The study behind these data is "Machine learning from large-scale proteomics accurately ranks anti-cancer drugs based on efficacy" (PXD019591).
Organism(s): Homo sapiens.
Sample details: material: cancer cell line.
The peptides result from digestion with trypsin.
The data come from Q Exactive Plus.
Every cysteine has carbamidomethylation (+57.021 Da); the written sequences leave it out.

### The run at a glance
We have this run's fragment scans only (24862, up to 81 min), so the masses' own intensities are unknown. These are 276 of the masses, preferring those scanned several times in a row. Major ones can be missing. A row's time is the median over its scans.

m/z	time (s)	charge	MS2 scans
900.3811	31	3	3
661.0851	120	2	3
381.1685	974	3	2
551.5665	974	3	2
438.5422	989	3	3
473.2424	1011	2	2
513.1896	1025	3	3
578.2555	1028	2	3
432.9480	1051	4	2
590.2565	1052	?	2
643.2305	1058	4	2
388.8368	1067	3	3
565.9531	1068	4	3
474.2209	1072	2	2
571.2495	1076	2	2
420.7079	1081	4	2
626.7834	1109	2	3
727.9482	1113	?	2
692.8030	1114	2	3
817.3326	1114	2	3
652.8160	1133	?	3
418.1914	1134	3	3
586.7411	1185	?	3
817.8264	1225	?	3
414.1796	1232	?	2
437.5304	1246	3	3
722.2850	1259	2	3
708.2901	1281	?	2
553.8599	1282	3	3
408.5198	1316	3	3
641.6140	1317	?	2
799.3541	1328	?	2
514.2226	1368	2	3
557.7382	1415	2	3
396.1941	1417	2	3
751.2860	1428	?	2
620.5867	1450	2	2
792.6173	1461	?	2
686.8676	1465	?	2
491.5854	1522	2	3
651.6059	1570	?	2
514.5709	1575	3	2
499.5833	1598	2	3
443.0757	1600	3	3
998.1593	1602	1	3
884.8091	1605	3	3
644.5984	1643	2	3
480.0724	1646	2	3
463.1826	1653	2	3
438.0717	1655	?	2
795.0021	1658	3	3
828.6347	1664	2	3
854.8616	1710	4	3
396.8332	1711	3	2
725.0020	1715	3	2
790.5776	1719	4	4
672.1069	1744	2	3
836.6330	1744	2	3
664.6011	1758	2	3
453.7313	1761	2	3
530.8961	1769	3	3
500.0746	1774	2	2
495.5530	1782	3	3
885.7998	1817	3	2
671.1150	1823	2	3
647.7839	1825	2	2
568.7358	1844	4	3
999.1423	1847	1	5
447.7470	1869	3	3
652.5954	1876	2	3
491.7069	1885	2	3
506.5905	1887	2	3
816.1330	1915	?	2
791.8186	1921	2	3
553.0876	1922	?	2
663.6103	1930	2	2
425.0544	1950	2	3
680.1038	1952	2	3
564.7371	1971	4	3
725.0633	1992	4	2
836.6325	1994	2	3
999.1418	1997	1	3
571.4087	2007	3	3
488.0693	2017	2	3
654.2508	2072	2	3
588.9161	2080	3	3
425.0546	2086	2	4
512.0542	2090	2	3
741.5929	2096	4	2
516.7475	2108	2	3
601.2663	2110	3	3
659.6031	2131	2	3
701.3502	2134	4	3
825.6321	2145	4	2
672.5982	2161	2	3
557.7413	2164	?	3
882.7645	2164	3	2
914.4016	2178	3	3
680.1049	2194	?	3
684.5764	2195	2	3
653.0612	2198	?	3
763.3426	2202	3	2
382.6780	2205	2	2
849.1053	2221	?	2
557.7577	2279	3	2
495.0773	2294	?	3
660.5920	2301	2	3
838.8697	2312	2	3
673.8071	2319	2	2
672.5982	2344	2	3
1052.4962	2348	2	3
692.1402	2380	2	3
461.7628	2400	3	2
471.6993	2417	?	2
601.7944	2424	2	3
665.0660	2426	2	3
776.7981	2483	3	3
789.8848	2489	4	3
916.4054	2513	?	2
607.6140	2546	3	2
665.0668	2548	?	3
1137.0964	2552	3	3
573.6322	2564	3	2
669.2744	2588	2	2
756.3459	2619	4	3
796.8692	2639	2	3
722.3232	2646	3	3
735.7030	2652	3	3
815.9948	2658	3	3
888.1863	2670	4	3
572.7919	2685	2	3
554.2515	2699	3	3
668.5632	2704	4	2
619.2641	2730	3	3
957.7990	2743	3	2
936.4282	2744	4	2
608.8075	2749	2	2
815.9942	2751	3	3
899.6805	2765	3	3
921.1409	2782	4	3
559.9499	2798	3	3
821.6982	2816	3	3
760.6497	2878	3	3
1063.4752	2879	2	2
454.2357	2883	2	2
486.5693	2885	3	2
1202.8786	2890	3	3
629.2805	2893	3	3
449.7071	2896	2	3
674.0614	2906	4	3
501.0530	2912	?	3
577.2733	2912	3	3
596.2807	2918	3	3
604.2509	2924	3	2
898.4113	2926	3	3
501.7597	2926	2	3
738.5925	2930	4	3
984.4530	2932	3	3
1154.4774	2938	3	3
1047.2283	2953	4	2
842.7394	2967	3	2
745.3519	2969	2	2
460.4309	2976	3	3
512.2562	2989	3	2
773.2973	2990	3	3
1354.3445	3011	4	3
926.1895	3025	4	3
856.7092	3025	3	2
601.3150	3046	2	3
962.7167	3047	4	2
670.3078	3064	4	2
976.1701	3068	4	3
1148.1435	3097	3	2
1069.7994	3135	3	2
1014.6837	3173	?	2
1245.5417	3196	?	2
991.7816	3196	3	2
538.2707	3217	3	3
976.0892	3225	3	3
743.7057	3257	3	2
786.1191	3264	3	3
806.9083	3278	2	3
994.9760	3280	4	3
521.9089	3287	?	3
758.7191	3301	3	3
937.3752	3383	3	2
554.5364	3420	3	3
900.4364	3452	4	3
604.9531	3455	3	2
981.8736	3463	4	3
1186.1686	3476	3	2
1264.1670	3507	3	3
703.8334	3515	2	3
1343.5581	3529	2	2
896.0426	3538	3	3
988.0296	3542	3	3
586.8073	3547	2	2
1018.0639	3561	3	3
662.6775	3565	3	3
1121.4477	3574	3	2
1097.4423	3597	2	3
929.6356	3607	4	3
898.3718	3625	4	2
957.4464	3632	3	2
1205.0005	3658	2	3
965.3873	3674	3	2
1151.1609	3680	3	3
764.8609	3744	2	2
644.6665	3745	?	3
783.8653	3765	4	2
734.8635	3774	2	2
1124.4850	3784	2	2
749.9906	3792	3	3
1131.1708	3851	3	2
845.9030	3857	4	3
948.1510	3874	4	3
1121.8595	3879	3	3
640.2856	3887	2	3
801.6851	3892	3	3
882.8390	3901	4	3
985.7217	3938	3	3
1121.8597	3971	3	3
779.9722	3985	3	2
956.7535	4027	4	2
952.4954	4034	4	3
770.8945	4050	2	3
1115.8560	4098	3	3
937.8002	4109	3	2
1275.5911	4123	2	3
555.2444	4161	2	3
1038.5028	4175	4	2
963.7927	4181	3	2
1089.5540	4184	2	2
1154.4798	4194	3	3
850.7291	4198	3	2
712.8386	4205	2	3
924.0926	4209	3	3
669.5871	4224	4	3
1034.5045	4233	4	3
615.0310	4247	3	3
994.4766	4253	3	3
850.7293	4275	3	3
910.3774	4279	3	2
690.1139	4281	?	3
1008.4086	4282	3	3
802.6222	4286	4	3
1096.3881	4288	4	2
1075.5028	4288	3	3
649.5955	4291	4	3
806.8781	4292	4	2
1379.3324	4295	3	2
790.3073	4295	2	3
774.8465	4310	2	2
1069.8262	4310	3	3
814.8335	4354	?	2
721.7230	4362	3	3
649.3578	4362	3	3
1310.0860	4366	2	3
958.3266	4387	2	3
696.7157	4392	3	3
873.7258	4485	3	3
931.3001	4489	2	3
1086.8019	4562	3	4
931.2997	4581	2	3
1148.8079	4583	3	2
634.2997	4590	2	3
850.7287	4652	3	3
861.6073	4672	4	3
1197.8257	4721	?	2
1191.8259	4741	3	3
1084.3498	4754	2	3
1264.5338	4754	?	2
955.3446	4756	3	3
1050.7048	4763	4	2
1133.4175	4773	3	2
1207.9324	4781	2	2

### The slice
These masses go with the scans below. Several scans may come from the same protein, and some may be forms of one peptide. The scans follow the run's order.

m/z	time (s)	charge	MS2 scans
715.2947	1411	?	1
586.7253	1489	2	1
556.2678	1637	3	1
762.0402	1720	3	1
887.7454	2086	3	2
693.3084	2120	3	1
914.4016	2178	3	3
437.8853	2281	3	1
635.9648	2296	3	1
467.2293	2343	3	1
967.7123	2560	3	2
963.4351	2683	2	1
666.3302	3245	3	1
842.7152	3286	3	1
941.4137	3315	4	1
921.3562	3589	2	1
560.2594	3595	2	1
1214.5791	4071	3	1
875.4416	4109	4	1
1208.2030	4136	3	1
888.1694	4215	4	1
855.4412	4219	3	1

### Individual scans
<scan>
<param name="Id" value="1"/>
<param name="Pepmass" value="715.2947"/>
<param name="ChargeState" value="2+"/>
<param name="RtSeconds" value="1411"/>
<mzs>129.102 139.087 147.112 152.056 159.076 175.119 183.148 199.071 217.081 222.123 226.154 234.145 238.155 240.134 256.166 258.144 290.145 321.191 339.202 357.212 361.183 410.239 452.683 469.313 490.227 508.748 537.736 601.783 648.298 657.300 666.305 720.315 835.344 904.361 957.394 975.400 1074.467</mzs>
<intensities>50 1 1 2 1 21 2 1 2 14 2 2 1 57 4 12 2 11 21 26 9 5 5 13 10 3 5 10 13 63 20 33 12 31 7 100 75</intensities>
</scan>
Candidate: EKVAS[Phospho]DTEEADR (confidence 0.99)
From: Arginine-glutamic acid dipeptide repeats protein (RERE, Q9P2R6)
Peak labels: 975.40: y9-H3PO4 | 1074.47: y10-H3PO4 | 240.13: b2-H2O | 720.32: y6 | 904.36: y8-H3PO4 | 357.21: b3 | 175.12: y1 | 339.20: b3-H2O | 666.31: p-H3PO4²⁺ | 835.34: y7 | 258.14: b2 | 601.78: y11-H3PO4²⁺ | 490.23: y4 | 361.18: y3 | 410.24: b4-H2O | 537.74: y10-H3PO4²⁺ | 452.68: y8-H3PO4²⁺ | 217.08: int. DT | 290.15: y2 | 199.07: int. DT-H2O

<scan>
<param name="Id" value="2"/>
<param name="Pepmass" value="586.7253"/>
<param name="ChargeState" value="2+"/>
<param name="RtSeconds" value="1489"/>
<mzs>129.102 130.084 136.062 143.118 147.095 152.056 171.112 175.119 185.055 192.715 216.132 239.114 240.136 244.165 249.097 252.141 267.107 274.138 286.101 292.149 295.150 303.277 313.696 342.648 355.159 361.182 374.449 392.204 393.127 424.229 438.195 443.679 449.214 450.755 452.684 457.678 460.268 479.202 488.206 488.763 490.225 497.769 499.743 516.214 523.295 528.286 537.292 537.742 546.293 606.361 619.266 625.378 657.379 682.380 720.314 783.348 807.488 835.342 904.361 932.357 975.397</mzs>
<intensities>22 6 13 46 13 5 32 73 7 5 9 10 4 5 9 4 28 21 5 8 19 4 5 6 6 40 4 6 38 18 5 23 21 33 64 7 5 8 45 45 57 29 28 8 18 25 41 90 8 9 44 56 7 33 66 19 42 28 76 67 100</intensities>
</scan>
Against scan 1, the neutral mass is about 257.14 Da lighter. The peaks in common include scan 1's y1, y3, y4, y6 and y7.
Candidate: VAS[Phospho]DTEEADR (confidence 0.99)
From: Arginine-glutamic acid dipeptide repeats protein (RERE, Q9P2R6)
Peak labels: 975.40: y9-H3PO4 | 537.74: p-H3PO4²⁺ | 904.36: y8-H3PO4 | 175.12: y1 | 720.31: y6 | 452.68: y8-H3PO4²⁺ | 490.23: y4 | 143.12: a2 | 488.21: y9-H3PO4²⁺ | 619.27: y5 | 361.18: y3 | 171.11: b2 | 835.34: y7 | 355.16: b4-H3PO4 | 240.14: b3-H3PO4

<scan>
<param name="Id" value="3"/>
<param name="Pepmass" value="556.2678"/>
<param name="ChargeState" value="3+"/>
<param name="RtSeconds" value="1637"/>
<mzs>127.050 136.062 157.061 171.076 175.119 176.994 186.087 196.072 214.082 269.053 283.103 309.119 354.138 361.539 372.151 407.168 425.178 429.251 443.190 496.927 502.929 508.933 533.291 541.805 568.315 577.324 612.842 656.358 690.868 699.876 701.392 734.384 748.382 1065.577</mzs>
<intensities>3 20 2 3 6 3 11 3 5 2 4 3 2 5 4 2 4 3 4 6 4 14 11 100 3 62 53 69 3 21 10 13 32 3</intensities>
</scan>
Candidate: TS[Phospho]SSAAPQRPISTQR (confidence 0.90)
From: Microtubule-associated protein RP/EB family member 1 (MAPRE1, Q15691)
Peak labels: 541.81: y9²⁺ | 656.36: y12²⁺ | 577.32: y10²⁺ | 612.84: y11²⁺ | 699.88: y13²⁺ | 734.38: y14-H3PO4²⁺ | 533.29: y9-NH3²⁺ | 701.39: y6 | 175.12: y1 | 171.08: b2-H3PO4 | 1065.58: y9-NH3 | 429.25: y7²⁺ | 568.32: y10-H2O²⁺ | 690.87: y13-H2O²⁺ | 269.05: b2

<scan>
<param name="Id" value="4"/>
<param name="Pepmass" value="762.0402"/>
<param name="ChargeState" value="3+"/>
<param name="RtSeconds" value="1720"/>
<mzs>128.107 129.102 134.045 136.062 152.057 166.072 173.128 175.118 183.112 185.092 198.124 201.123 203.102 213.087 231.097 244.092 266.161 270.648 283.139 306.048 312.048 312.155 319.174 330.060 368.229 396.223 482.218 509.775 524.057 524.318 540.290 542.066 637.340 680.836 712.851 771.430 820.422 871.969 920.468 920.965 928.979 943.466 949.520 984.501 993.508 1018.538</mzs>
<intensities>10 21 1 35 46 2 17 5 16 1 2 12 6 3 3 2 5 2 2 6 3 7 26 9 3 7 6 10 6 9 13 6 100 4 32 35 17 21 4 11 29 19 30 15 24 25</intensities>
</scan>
Candidate: VTENGGSPQGIKS[Phospho]PSKPPGPNR (confidence 0.90)
From: Ras-responsive element-binding protein 1 (RREB1, Q92766)
Peak labels: 637.34: y6 | 771.43: y15-H3PO4²⁺ | 949.52: y9 | 928.98: y19-H3PO4²⁺ | 319.17: y6²⁺ | 1018.54: y10-H3PO4 | 993.51: y20-H3PO4²⁺ | 871.97: y18-H3PO4²⁺ | 173.13: a2 | 820.42: y15²⁺ | 183.11: b2-H2O | 540.29: y5 | 201.12: b2 | 920.97: y18²⁺ | 509.78: y10-H3PO4²⁺ | 524.32: int. PQGIK | 312.16: b3-H2O | 396.22: int. PQGI | 203.10: int. TE-CO | 175.12: y1 | 213.09: int. TE-H2O | 231.10: int. TE | 270.65: y5²⁺ | 244.09: int. EN | 283.14: int. PQG | 185.09: int. SP

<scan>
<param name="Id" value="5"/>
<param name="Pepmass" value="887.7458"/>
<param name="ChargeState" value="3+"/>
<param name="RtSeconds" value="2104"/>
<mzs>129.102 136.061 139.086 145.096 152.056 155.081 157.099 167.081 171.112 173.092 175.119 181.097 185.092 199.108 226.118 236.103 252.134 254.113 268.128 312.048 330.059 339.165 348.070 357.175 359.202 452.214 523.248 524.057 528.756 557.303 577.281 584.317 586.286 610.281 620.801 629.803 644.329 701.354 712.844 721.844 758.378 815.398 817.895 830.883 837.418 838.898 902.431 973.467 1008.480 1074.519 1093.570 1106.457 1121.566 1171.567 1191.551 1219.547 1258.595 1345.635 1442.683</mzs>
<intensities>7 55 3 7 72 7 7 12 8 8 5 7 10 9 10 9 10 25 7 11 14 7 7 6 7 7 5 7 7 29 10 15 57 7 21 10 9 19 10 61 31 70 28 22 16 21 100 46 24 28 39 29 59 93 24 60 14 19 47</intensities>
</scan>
Candidate: ATASPRPS[Phospho]SGNIPSSPTASGGGSPTSPR (confidence 0.45); alternatively ATASPRPSS[Phospho]GNIPSSPTASGGGSPTSPR (confidence 0.35); alternatively ATAS[Phospho]PRPSSGNIPSSPTASGGGSPTSPR (confidence 0.20)
The fragments leave the site open.
From: Bridging integrator 2 (BIN2, Q9UBW5)
Peak labels under the best match: 902.43: y10 | 1171.57: y13 | 815.40: y9 | 721.84: y16²⁺ | 1219.55: b12 | 1121.57: b12-H3PO4 | 586.29: y13²⁺ | 1442.68: y16 | 973.47: y11 | 758.38: y8 | 557.30: y5 | 1106.46: b11 | 1074.52: y12 | 1191.55: a12 | 1008.48: b11-H3PO4 | 620.80: y14-H2O²⁺ | 701.35: y7 | 1345.64: y15 | 837.42: b9-H3PO4 | 584.32: b6 | 1258.60: y14 | 167.08: int. SP-H2O | 577.28: y13-H2O²⁺ | 712.84: y16-H2O²⁺ | 629.80: y14²⁺ | 185.09: int. SP | 226.12: b3-H2O | 199.11: int. PT | 644.33: y6 | 173.09: b2 | 171.11: int. PT-CO | 181.10: int. PT-H2O | 528.76: y12-H2O²⁺ | 610.28: b12²⁺ | 155.08: b2-H2O | 359.20: y3 | 145.10: a2 | 357.18: int. TASP | 175.12: y1

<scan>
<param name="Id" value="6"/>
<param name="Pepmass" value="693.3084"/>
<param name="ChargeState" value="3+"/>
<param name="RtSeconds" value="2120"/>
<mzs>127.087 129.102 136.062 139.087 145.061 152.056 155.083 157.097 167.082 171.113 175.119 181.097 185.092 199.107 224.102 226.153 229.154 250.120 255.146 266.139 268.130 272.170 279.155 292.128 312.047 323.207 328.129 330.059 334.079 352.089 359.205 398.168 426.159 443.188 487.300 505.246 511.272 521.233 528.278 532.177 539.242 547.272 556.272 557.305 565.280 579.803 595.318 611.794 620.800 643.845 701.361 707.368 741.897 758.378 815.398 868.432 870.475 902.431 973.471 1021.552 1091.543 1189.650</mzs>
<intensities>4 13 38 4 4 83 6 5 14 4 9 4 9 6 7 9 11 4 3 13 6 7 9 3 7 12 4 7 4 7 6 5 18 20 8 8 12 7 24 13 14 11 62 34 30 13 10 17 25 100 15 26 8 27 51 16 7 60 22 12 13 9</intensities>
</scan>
Candidate: PSSGNIPSS[Phospho]PTASGGGSPTSPR (confidence 0.95)
From: Bridging integrator 2 (BIN2, Q9UBW5)
Peak labels: 556.27: b6 | 902.43: y10 | 815.40: y9 | 557.31: y5 | 758.38: y8 | 620.80: y14-H3PO4²⁺ | 528.28: a6 | 973.47: y11 | 443.19: b5 | 426.16: b5-NH3 | 701.36: y7 | 539.24: b6-NH3 | 167.08: b2-H2O | 185.09: b2 | 279.16: y5²⁺ | 175.12: y1 | 352.09: int. PSS[Phospho] | 272.17: y2 | 199.11: int. PT | 359.21: y3 | 157.10: a2 | 334.08: int. PSS[Phospho]-H2O | 145.06: int. SG | 171.11: int. PT-CO | 181.10: int. PT-H2O | 255.15: y2-NH3

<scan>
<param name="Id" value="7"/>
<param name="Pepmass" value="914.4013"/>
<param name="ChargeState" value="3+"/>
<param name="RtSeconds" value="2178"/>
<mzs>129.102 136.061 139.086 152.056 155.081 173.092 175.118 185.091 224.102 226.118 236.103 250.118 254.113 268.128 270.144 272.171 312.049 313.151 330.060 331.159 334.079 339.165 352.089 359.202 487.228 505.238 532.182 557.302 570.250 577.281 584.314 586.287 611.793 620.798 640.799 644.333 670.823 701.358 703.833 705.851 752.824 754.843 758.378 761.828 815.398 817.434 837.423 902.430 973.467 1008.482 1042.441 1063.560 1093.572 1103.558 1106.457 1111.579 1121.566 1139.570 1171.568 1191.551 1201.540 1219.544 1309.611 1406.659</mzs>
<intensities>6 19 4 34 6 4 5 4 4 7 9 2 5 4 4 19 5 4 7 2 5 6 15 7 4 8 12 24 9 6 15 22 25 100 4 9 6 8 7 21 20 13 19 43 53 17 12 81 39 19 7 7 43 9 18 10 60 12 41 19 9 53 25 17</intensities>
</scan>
Compared with scan 6, the neutral mass is about 663.28 Da heavier. Recurring here: scan 6's y2, y3, y5, y7, y8, y9, y10 and y11. Shifted by that mass: scan 6's b5 to 1106.46 (b11 here), b6 to 1219.54 (b12 here).
Candidate: ATASPRPS[Phospho]SGNIPSS[Phospho]PTASGGGSPTSPR (confidence 0.50); alternatively ATASPRPSS[Phospho]GNIPSS[Phospho]PTASGGGSPTSPR (confidence 0.40)
The fragments leave the site open.
From: Bridging integrator 2 (BIN2, Q9UBW5)
Peak labels under the best match: 620.80: y14-H3PO4²⁺ | 902.43: y10 | 1121.57: b12-H3PO4 | 815.40: y9 | 1219.54: b12 | 761.83: y16²⁺ | 1171.57: y13 | 973.47: y11 | 557.30: y5 | 586.29: y13²⁺ | 752.82: y16-H2O²⁺ | 1191.55: a12 | 758.38: y8 | 1008.48: b11-H3PO4 | 272.17: y2 | 1106.46: b11 | 352.09: int. PS[Phospho]S | 584.31: b6 | 837.42: b9-H3PO4 | 644.33: y6 | 1201.54: b12-H2O | 701.36: y7 | 359.20: y3 | 226.12: b3-H2O | 577.28: y13-H2O²⁺ | 155.08: b2-H2O | 334.08: int. PS[Phospho]S-H2O | 175.12: y1 | 173.09: b2 | 313.15: b4-H2O | 185.09: int. SP | 270.14: int. PTA | 331.16: b4

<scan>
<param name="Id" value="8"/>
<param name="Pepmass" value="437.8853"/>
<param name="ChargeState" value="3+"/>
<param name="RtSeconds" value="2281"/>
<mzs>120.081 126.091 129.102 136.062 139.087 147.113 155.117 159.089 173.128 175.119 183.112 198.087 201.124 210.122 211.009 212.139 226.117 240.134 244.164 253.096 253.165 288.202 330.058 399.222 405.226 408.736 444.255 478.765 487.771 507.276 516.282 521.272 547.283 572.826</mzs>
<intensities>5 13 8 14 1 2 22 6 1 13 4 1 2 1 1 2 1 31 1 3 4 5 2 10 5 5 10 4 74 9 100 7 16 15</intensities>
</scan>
Candidate: S[Phospho]LGSALRPSTSR (confidence 0.99)
From: Vimentin (VIM, P08670)
Peak labels: 516.28: y10²⁺ | 487.77: y9²⁺ | 240.13: b3-H3PO4 | 547.28: y5 | 572.83: y11²⁺ | 175.12: y1 | 444.26: y8²⁺ | 507.28: y10-H2O²⁺ | 405.23: p-H3PO4³⁺ | 408.74: y7²⁺ | 183.11: b2-H3PO4 | 478.77: y9-H2O²⁺ | 253.10: a2

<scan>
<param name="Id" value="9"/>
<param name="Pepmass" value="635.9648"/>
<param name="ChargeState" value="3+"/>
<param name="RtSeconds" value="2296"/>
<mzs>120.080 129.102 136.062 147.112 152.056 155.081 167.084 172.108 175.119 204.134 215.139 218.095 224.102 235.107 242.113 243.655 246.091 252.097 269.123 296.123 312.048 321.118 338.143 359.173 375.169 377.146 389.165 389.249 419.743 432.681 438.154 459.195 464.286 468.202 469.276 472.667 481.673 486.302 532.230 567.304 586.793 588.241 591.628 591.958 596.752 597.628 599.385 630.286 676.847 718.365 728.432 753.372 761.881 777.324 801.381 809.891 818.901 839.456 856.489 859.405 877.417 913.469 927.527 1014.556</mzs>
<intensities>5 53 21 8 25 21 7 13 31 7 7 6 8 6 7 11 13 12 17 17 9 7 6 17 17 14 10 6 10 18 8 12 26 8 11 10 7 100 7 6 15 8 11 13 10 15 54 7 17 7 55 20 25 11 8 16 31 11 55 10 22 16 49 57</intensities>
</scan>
Candidate: unassigned

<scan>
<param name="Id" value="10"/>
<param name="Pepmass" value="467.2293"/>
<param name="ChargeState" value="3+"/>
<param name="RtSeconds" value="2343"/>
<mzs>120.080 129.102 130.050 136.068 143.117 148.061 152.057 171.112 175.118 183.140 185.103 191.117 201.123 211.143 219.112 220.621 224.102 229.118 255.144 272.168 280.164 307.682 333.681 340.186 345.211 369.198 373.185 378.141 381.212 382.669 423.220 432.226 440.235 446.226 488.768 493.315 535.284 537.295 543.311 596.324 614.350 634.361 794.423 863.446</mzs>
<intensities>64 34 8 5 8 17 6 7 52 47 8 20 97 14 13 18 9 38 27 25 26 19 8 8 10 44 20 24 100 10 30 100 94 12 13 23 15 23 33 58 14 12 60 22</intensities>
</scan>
Candidate: VEPLS[Phospho]PTGVAGHR (confidence 0.99)
From: Calmodulin-regulated spectrin-associated protein 1 (CAMSAP1, Q5T5Y3)
Peak labels: 432.23: y9-H3PO4²⁺ | 201.12: a2 | 440.24: y4 | 794.42: y8 | 596.32: y6 | 175.12: y1 | 369.20: y3 | 229.12: b2 | 378.14: int. PLS[Phospho] | 537.30: y11-H3PO4²⁺ | 863.45: y9-H3PO4 | 220.62: y4²⁺ | 211.14: int. PL | 488.77: y10-H3PO4²⁺ | 143.12: int. VA-CO | 340.19: y7-H2O²⁺ | 185.10: y3²⁺ | 171.11: int. VA

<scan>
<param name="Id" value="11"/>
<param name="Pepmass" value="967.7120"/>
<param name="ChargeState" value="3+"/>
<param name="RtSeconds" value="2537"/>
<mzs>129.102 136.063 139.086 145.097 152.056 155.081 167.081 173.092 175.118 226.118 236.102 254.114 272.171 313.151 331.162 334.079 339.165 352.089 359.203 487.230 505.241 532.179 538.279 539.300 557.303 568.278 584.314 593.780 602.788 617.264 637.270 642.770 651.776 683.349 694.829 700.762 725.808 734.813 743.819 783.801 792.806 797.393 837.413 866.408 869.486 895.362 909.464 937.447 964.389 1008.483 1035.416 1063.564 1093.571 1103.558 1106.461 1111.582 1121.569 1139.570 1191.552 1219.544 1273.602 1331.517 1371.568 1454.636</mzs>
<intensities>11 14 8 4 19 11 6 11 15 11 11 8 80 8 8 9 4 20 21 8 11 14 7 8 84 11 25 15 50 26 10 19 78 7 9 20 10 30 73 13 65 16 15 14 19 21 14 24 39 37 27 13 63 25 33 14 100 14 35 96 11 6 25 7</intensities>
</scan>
Against scan 6, this peptide measures about 823.21 Da heavier. The peaks in common include scan 6's y1, y2, y3 and y5.
Candidate: ATASPRPS[Phospho]SGNIPS[Phospho]SPTAS[Phospho]GGGS[Phospho]PTSPR (confidence 0.85); alternatively ATASPRPS[Phospho]SGNIPSSPT[Phospho]AS[Phospho]GGGS[Phospho]PTSPR (confidence 0.10)
The fragments leave the site open.
From: Bridging integrator 2 (BIN2, Q9UBW5)
Peak labels under the best match: 1121.57: b12-H3PO4 | 1219.54: b12 | 557.30: y5 | 272.17: y2 | 792.81: y16-H3PO4²⁺ | 964.39: y10-H3PO4 | 1008.48: b11-H3PO4 | 1191.55: a12 | 1106.46: b11 | 1035.42: y11-H3PO4 | 617.26: y13-H3PO4²⁺ | 584.31: b6 | 895.36: y9 | 359.20: y3 | 700.76: y14-H2O²⁺ | 352.09: int. PS[Phospho]S | 797.39: y9-H3PO4 | 175.12: y1 | 837.41: b9-H3PO4 | 173.09: b2 | 155.08: b2-H2O | 226.12: b3-H2O | 334.08: int. PS[Phospho]S-H2O | 313.15: b4-H2O | 331.16: b4 | 683.35: y7-H3PO4 | 145.10: a2

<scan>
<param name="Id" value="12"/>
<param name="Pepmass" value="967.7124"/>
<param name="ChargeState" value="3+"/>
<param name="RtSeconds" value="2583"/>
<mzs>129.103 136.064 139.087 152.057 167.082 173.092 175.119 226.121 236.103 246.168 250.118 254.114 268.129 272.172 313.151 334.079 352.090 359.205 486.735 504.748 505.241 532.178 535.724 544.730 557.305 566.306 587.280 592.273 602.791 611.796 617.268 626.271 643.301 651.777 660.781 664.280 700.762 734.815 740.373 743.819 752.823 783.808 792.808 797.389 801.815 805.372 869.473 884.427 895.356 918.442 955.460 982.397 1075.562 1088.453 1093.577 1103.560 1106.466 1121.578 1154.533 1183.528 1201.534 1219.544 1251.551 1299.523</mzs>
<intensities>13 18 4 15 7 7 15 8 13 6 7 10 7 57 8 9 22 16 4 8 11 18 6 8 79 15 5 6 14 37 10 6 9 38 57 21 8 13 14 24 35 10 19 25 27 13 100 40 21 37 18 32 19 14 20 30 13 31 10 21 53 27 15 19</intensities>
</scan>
The same precursor as scan 11. A modification may sit on another residue here, which would move the fragments between the two sites. Shared peaks include that scan's b2, y1, y2, y3, y5 and y9.
Candidate: ATAS[Phospho]PRPS[Phospho]SGNIPSS[Phospho]PTASGGGS[Phospho]PTSPR (confidence 0.65); alternatively ATAS[Phospho]PRPSSGNIPS[Phospho]S[Phospho]PTASGGGS[Phospho]PTSPR (confidence 0.10); alternatively ATAS[Phospho]PRPSS[Phospho]GNIPS[Phospho]SPTASGGGS[Phospho]PTSPR (confidence 0.10); alternatively ATAS[Phospho]PRPS[Phospho]SGNIPS[Phospho]SPTASGGGS[Phospho]PTSPR (confidence 0.05)
The fragments leave the site open.
From: Bridging integrator 2 (BIN2, Q9UBW5)
Peak labels under the best match: 557.31: y5 | 272.17: y2 | 660.78: y14-H3PO4²⁺ | 1201.53: b12-H3PO4 | 884.43: y10-H3PO4 | 752.82: y16-H3PO4²⁺ | 982.40: y10 | 801.82: y16²⁺ | 797.39: y9-H3PO4 | 352.09: int. PS[Phospho]S | 664.28: b6 | 895.36: y9 | 792.81: y16-H2O²⁺ | 1299.52: b12 | 955.46: y11-H3PO4 | 359.21: y3 | 1251.55: y13 | 566.31: b6-H3PO4 | 175.12: y1 | 1088.45: b11-H3PO4 | 740.37: y8-H3PO4 | 617.27: y13-H2O²⁺ | 334.08: int. PS[Phospho]S-H2O | 700.76: y14-H2O²⁺ | 226.12: b3-H2O | 313.15: b4-H3PO4 | 544.73: b11-H3PO4²⁺ | 173.09: b2 | 626.27: y13²⁺

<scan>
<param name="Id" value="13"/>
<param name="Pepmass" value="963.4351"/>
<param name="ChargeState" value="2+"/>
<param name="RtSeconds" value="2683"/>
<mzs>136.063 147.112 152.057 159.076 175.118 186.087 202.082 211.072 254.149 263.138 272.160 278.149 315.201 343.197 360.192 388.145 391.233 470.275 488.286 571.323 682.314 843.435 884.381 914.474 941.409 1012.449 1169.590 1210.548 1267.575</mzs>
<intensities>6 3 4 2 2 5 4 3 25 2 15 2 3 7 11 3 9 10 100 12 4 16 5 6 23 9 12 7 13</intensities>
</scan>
Candidate: ASIANSDGPTAGSQT[Phospho]PPFK (confidence 0.85); alternatively ASIANSDGPTAGS[Phospho]QTPPFK (confidence 0.10)
The fragments leave the site open.
From: Phosphatase and actin regulator 2 (PHACTR2, O75167)
Peak labels under the best match: 488.29: y4 | 254.15: b3-H2O | 941.41: y8 | 843.44: y8-H3PO4 | 272.16: b3 | 1267.58: y12 | 571.32: y5-H3PO4 | 1169.59: y12-H3PO4 | 470.28: y4-H2O | 391.23: y3 | 1012.45: y9 | 343.20: b4 | 1210.55: y11 | 914.47: y9-H3PO4 | 884.38: y7 | 186.09: int. AN | 202.08: int. NS | 388.15: int. ANSD | 147.11: y1 | 315.20: a4 | 159.08: b2

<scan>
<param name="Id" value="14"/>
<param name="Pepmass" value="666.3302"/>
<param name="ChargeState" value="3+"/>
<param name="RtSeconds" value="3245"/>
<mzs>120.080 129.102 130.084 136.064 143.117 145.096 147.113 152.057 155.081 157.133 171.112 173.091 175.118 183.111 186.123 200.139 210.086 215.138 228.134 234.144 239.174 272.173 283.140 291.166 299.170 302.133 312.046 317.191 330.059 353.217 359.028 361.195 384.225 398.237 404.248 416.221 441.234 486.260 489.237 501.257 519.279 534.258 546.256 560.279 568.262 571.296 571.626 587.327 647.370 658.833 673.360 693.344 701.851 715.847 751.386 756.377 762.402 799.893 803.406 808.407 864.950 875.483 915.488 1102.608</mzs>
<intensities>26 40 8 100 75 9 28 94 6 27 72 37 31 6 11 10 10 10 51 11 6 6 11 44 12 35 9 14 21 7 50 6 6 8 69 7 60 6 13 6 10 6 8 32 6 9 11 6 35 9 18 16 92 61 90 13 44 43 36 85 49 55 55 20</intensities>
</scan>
Candidate: VALNVS[Phospho]CANLLDKDIGSK (confidence 0.99)
From: Copine-3 (CPNE3, O75131)
Peak labels: 701.85: y13-H3PO4²⁺ | 751.39: y14-H3PO4²⁺ | 808.41: y15-H3PO4²⁺ | 143.12: a2 | 171.11: b2 | 404.25: y4 | 875.48: y8 | 228.13: int. LN | 864.95: y16-H3PO4²⁺ | 762.40: y7 | 291.17: y3 | 129.10: y1-H2O | 647.37: y6 | 147.11: y1 | 1102.61: y10 | 299.17: int. ALN | 234.14: y2 | 519.28: y5 | 200.14: int. LN-CO | 658.83: y12-NH3²⁺ | 398.24: b4 | 587.33: y11²⁺

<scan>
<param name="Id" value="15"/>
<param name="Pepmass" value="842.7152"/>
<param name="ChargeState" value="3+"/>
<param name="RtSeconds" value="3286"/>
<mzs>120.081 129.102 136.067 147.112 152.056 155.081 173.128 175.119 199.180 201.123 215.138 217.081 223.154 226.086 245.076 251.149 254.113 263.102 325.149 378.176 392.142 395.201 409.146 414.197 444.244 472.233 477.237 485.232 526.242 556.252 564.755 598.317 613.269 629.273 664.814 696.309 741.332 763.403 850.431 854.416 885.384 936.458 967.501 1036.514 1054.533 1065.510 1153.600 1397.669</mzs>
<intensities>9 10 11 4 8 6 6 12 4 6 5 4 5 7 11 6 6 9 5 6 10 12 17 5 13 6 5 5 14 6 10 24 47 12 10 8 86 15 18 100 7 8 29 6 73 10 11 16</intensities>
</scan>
Candidate: ENNS[Phospho]PEHLKDEVSIIQSMGYR (confidence 0.99)
From: Breast cancer type 1 susceptibility protein (BRCA1, P38398)
Peak labels: 854.42: y7 | 741.33: y6 | 1054.53: y9 | 613.27: y5 | 967.50: y8 | 1397.67: y12 | 526.24: y4 | 395.20: y3 | 175.12: y1 | 1153.60: y10 | 245.08: int. DE | 1036.51: y9-H2O | 173.13: int. SI-CO | 201.12: int. SI | 251.15: int. HL | 378.18: y3-NH3 | 223.15: int. HL-CO | 217.08: int. DE-CO

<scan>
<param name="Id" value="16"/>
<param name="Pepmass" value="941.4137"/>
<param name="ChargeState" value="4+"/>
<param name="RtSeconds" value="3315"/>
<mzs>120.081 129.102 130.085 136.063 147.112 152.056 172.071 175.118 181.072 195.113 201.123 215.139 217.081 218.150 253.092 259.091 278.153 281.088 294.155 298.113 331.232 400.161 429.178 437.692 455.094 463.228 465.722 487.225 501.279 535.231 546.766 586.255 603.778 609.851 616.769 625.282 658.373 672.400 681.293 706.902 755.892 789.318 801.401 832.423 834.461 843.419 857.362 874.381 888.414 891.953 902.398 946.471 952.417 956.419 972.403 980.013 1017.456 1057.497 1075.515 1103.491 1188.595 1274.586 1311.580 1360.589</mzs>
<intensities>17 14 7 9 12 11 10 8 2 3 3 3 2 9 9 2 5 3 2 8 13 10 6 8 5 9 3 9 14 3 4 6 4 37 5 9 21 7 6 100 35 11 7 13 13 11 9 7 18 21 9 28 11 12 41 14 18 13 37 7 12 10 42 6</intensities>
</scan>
Candidate: NGGS[Phospho]FEDDLSLGAEANHLHESDAQIENCNNILAK (confidence 0.55); alternatively NGGSFEDDLS[Phospho]LGAEANHLHESDAQIENCNNILAK (confidence 0.30)
The fragments leave the site open.
From: Protein ITPRID2 (ITPRID2, P28290)
Peak labels under the best match: 1075.52: y9 | 946.47: y8 | 120.08: immonium F | 129.10: y1-H2O | 331.23: y3 | 1057.50: y9-H2O | 832.42: y7 | 147.11: y1 | 1188.60: y10 | 172.07: b2 | 1274.59: y23²⁺ | 218.15: y2 | 298.11: b4-H3PO4 | 130.09: y1-NH3 | 672.40: y6 | 201.12: y2-NH3

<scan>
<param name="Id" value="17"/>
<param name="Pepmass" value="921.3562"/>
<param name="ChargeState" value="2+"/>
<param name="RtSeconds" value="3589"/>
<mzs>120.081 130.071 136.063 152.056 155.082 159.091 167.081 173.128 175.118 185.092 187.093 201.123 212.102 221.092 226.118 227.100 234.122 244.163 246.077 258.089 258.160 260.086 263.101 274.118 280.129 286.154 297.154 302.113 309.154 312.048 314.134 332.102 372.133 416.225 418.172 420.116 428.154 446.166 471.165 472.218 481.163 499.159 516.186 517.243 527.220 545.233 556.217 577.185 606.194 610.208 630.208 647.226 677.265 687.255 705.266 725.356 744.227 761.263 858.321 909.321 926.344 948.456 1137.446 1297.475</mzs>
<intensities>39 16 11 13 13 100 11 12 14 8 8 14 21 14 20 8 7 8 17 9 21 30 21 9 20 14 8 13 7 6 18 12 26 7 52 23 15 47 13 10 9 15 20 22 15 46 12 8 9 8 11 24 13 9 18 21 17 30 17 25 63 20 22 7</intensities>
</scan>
Candidate: SGDWVCPNPSCGNMNF (confidence 0.90)
From: TATA-binding protein-associated factor 2N (TAF15, Q92804)
Peak labels: 159.09: immonium W | 926.34: y8 | 418.17: a4 | 446.17: b4 | 545.23: b5 | 120.08: immonium F | 260.09: b3 | 372.13: int. CPN | 909.32: y8-NH3 | 647.23: int. PSCGNM | 517.24: a5 | 1137.45: y10 | 263.10: y2-NH3 | 516.19: int. PSCGN | 280.13: y2 | 705.27: b6 | 428.15: b4-H2O | 527.22: b5-H2O | 556.22: int. PNPSC | 332.10: int. CGN | 687.26: b6-H2O | 1297.48: y11 | 309.15: int. PNP

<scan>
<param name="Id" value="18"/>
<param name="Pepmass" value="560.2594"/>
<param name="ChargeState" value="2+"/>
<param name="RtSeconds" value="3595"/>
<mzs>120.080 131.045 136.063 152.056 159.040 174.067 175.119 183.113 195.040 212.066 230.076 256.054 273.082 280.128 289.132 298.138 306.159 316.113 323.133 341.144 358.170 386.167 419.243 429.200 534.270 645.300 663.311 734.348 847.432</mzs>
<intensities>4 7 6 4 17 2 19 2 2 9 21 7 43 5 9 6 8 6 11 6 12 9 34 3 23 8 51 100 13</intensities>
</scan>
Candidate: [Carbamyl]-DNLAEDIMR (confidence 0.90)
From: Vimentin (VIM, P08670)
Peak labels: 734.35: y6 | 663.31: y5 | 273.08: b2 | 419.24: y3 | 534.27: y4 | 175.12: y1 | 159.04: b1 | 847.43: y7 | 358.17: a3 | 289.13: y2-NH3 | 386.17: b3 | 306.16: y2 | 645.30: y5-H2O | 131.05: a1 | 256.05: b2-NH3 | 316.11: int. AED | 429.20: int. LAED

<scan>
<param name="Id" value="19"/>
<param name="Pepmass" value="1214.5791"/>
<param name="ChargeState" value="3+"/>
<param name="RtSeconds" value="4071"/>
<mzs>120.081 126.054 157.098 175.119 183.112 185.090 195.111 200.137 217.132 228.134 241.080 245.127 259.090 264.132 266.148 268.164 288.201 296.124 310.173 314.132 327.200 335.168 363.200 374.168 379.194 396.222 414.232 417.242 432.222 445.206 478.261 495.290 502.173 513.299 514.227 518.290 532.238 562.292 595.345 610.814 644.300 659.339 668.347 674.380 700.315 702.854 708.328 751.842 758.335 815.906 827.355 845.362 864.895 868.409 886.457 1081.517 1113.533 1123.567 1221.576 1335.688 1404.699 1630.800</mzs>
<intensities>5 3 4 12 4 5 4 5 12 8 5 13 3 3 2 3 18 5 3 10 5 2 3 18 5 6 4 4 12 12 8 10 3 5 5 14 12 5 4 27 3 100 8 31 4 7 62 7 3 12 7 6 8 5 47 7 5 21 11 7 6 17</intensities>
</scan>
Candidate: QVVSVVQDEEVGLPFEASPESPPPAS[Phospho]PDGVTEIR (confidence 0.99)
From: Protein Niban 2 (NIBAN2, Q96TA1)
Peak labels: 659.34: y13-H3PO4²⁺ | 708.33: y13²⁺ | 886.46: y8 | 674.38: y6 | 610.81: y12-H3PO4²⁺ | 1123.57: y11-H3PO4 | 288.20: y2 | 374.17: int. PFE | 1630.80: y16-H3PO4 | 518.29: y4 | 245.13: int. PF | 815.91: y16-H3PO4²⁺ | 175.12: y1 | 532.24: int. PFEAS | 445.21: int. PFEA | 217.13: int. PF-CO | 314.13: int. SPE | 495.29: b5-H2O | 864.90: y16²⁺ | 228.13: b2 | 702.85: y14-H3PO4²⁺ | 751.84: y14²⁺ | 1081.52: y21-H3PO4²⁺ | 1404.70: y14-H3PO4 | 396.22: b4-H2O | 1113.53: b10 | 327.20: b3 | 296.12: int. SPE-H2O | 379.19: int. SPPP | 513.30: b5 | 241.08: int. EE-H2O | 185.09: int. SP | 562.29: y11-H3PO4²⁺ | 120.08: immonium F | 200.14: a2 | 595.35: b6-NH3 | 417.24: y3 | 157.10: int. VG | 195.11: int. PP | 414.23: b4 | 502.17: int. QDEE | 363.20: int. PPPA | 310.17: b3-NH3 | 259.09: int. EE | 268.16: int. GLP | 266.15: int. PPA

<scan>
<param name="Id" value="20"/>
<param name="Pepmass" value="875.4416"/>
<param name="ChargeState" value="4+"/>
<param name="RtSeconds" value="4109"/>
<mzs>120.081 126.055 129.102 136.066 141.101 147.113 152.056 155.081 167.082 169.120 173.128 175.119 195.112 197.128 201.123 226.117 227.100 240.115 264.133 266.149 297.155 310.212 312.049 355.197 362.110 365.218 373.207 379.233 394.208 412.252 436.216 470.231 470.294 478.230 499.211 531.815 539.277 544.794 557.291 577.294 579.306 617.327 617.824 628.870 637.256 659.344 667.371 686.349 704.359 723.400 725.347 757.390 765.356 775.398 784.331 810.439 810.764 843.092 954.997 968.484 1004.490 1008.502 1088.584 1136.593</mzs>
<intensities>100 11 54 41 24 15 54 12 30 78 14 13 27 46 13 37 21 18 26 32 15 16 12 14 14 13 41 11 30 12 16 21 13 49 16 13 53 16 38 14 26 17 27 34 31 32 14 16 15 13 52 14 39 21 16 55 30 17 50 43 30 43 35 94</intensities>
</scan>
Candidate: KILDPNTGEPAPVLSSPPPADVSTFLAFPS[Phospho]PEK (confidence 0.60); alternatively KILDPNTGEPAPVLSSPPPADVST[Phospho]FLAFPSPEK (confidence 0.20); alternatively KILDPNTGEPAPVLSS[Phospho]PPPADVSTFLAFPSPEK (confidence 0.05)
The fragments leave the site open.
From: Ran GTPase-activating protein 1 (RANGAP1, P46060)
Peak labels under the best match: 120.08: immonium F | 1136.59: b11 | 810.44: b16²⁺ | 129.10: y1-H2O | 539.28: y5-H3PO4 | 478.23: int. PPPAD | 373.21: y3 | 266.15: int. PAP | 637.26: y5 | 617.33: b12²⁺ | 499.21: int. PNTGE | 784.33: y6 | 686.35: y6-H3PO4 | 310.21: int. PVL | 147.11: y1 | 362.11: int. PS[Phospho]P | 757.39: y7-H3PO4 | 355.20: y3-H2O | 577.29: int. PPPADV | 365.22: int. PAPV | 723.40: b14²⁺ | 470.29: b4

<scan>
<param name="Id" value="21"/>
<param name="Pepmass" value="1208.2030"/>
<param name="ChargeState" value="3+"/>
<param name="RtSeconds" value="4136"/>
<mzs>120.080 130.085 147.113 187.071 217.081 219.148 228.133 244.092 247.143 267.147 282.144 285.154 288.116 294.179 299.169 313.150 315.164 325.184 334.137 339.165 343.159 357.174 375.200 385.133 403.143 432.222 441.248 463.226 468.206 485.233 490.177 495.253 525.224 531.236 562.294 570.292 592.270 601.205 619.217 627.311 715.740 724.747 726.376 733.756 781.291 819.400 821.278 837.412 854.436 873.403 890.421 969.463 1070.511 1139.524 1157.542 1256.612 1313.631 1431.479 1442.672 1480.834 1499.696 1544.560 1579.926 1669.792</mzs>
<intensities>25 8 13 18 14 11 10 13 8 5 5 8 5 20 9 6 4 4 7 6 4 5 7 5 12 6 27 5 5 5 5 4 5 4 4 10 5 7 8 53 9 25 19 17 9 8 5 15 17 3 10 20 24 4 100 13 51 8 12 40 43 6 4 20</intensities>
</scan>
Candidate: TDADSESDNSDNNTIFVQGLGEGVSTDQVGEFFK (confidence 0.99)
From: TATA-binding protein-associated factor 2N (TAF15, Q92804)
Peak labels: 1157.54: y10 | 627.31: y5 | 1313.63: y12 | 1499.70: y14 | 441.25: y3 | 120.08: immonium F | 1070.51: y9 | 969.46: y8 | 1669.79: y16 | 294.18: y2 | 726.38: y6 | 187.07: int. DA | 854.44: y7 | 837.41: y7-NH3 | 217.08: b2 | 147.11: y1 | 244.09: int. DQ | 1256.61: y11 | 403.14: b4 | 1442.67: y13 | 219.15: int. FV-CO | 228.13: int. VQ | 890.42: y17-H2O²⁺ | 570.29: y4 | 299.17: int. QGL | 247.14: int. FV | 130.09: y1-NH3 | 619.22: b6 | 285.15: int. VQG | 375.20: int. FVQ | 601.21: b6-H2O | 334.14: int. GEF | 432.22: int. FVQG | 288.12: b3 | 490.18: b5 | 821.28: b8 | 485.23: y8²⁺ | 357.17: int. GLGE | 385.13: b4-H2O | 1139.52: y10-H2O | 343.16: int. DQV

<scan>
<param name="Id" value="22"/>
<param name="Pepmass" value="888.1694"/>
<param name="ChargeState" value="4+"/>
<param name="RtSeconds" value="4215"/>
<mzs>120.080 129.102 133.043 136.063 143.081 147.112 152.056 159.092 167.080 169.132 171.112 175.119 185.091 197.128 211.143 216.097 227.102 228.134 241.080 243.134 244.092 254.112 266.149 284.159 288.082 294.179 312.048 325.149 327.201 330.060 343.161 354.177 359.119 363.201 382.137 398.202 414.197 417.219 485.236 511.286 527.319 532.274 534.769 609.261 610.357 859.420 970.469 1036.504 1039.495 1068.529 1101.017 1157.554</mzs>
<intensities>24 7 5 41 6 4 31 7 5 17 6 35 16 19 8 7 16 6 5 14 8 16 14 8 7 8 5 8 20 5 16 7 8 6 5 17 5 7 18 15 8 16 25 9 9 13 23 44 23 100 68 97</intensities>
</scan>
Candidate: S[Phospho]LTNLVAAGDDVLEDQEILMHHPPQVDELDR (confidence 0.65); alternatively SLT[Phospho]NLVAAGDDVLEDQEILMHHPPQVDELDR (confidence 0.25)
The fragments leave the site open.
From: BTB/POZ domain-containing protein KCTD20 (KCTD20, Q7Z5Y7)
Peak labels under the best match: 1068.53: y9 | 1157.55: y19²⁺ | 1101.02: y18²⁺ | 1036.50: y17²⁺ | 175.12: y1 | 534.77: y9²⁺ | 970.47: y16-NH3²⁺ | 1039.50: b11-H3PO4 | 327.20: int. NLV | 398.20: b4-H3PO4 | 532.27: y4 | 343.16: int. QVD | 511.29: b5-H3PO4 | 243.13: int. LE | 610.36: b6-H3PO4 | 609.26: b5 | 284.16: b3-H3PO4 | 359.12: int. AGDD | 244.09: int. DQ | 216.10: int. TN | 288.08: int. GDD | 171.11: int. VA | 143.08: int. AA | 228.13: int. NL | 382.14: b3

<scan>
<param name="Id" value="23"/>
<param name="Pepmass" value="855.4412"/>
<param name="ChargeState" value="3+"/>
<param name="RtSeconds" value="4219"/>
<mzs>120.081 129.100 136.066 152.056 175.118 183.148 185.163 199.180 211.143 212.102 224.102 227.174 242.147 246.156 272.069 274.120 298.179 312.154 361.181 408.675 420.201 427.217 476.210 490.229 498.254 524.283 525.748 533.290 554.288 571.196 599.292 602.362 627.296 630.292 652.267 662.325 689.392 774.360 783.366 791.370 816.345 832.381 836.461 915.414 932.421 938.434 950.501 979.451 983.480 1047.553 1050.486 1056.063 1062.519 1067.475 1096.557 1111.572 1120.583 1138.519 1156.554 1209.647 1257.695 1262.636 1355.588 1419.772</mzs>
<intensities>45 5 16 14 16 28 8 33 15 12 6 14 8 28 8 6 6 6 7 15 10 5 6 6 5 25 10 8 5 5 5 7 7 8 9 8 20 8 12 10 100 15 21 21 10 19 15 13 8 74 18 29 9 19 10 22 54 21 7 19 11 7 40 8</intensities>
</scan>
Candidate: LLEGEESRIS[Phospho]LPLPNFSSLNLR (confidence 0.70); alternatively LLEGEES[Phospho]RISLPLPNFSSLNLR (confidence 0.20)
The fragments leave the site open.
From: Vimentin (VIM, P08670)
Peak labels under the best match: 1047.55: y9 | 1120.58: y20-H3PO4²⁺ | 120.08: immonium F | 199.18: a2 | 1056.06: y19-H3PO4²⁺ | 524.28: y9²⁺ | 836.46: y7 | 689.39: y6 | 1209.65: b11-H3PO4 | 175.12: y1 | 950.50: y8 | 227.17: b2 | 1257.70: y11 | 1096.56: b10-H3PO4 | 1419.77: b13-H3PO4 | 602.36: y5

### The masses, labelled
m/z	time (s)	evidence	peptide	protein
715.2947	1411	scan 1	EKVAS[Phospho]DTEEADR	RERE
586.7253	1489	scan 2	VAS[Phospho]DTEEADR	RERE
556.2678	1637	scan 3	TS[Phospho]SSAAPQRPISTQR	MAPRE1
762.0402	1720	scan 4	VTENGGSPQGIKS[Phospho]PSKPPGPNR	RREB1
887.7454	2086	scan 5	ATASPRPS[Phospho]SGNIPSSPTASGGGSPTSPR (site uncertain)	BIN2
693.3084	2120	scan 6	PSSGNIPSS[Phospho]PTASGGGSPTSPR	BIN2
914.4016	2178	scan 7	ATASPRPS[Phospho]SGNIPSS[Phospho]PTASGGGSPTSPR (site uncertain)	BIN2
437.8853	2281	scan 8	S[Phospho]LGSALRPSTSR	VIM
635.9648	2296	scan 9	no label	-
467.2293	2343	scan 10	VEPLS[Phospho]PTGVAGHR	CAMSAP1
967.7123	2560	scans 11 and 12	ATASPRPS[Phospho]SGNIPS[Phospho]SPTAS[Phospho]GGGS[Phospho]PTSPR (site uncertain)	BIN2
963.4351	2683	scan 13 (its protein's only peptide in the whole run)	ASIANSDGPTAGSQT[Phospho]PPFK (site uncertain)	PHACTR2 (rests on one peptide)
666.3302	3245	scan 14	VALNVS[Phospho]CANLLDKDIGSK	CPNE3
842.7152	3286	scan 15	ENNS[Phospho]PEHLKDEVSIIQSMGYR	BRCA1
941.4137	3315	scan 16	NGGS[Phospho]FEDDLSLGAEANHLHESDAQIENCNNILAK (site uncertain)	ITPRID2
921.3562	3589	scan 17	SGDWVCPNPSCGNMNF	TAF15
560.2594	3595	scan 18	[Carbamyl]-DNLAEDIMR	VIM
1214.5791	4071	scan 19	QVVSVVQDEEVGLPFEASPESPPPAS[Phospho]PDGVTEIR	NIBAN2
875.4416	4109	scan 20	KILDPNTGEPAPVLSSPPPADVSTFLAFPS[Phospho]PEK (site uncertain)	RANGAP1
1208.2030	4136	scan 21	TDADSESDNSDNNTIFVQGLGEGVSTDQVGEFFK	TAF15
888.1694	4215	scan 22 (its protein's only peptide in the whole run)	S[Phospho]LTNLVAAGDDVLEDQEILMHHPPQVDELDR (site uncertain)	KCTD20 (rests on one peptide)
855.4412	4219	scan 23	LLEGEESRIS[Phospho]LPLPNFSSLNLR (site uncertain)	VIM

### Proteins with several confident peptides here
- Scans 1 and 2: 2 peptides of Arginine-glutamic acid dipeptide repeats protein (RERE, Q9P2R6). These scans cover residues 652-663 of its 1566 residues.
- Scans 5, 6, 7, 11 and 12: 2 peptides of Bridging integrator 2 (BIN2, Q9UBW5). These scans cover residues 422-449 of its 565 residues.
- Scans 8, 18 and 23: 3 peptides of Vimentin (VIM, P08670). These scans cover residues 39-50, 176-184 and 403-424 of its 466 residues.
- Scans 17 and 21: 2 peptides of TATA-binding protein-associated factor 2N (TAF15, Q92804). These scans cover residues 222-255 and 355-370 of its 592 residues.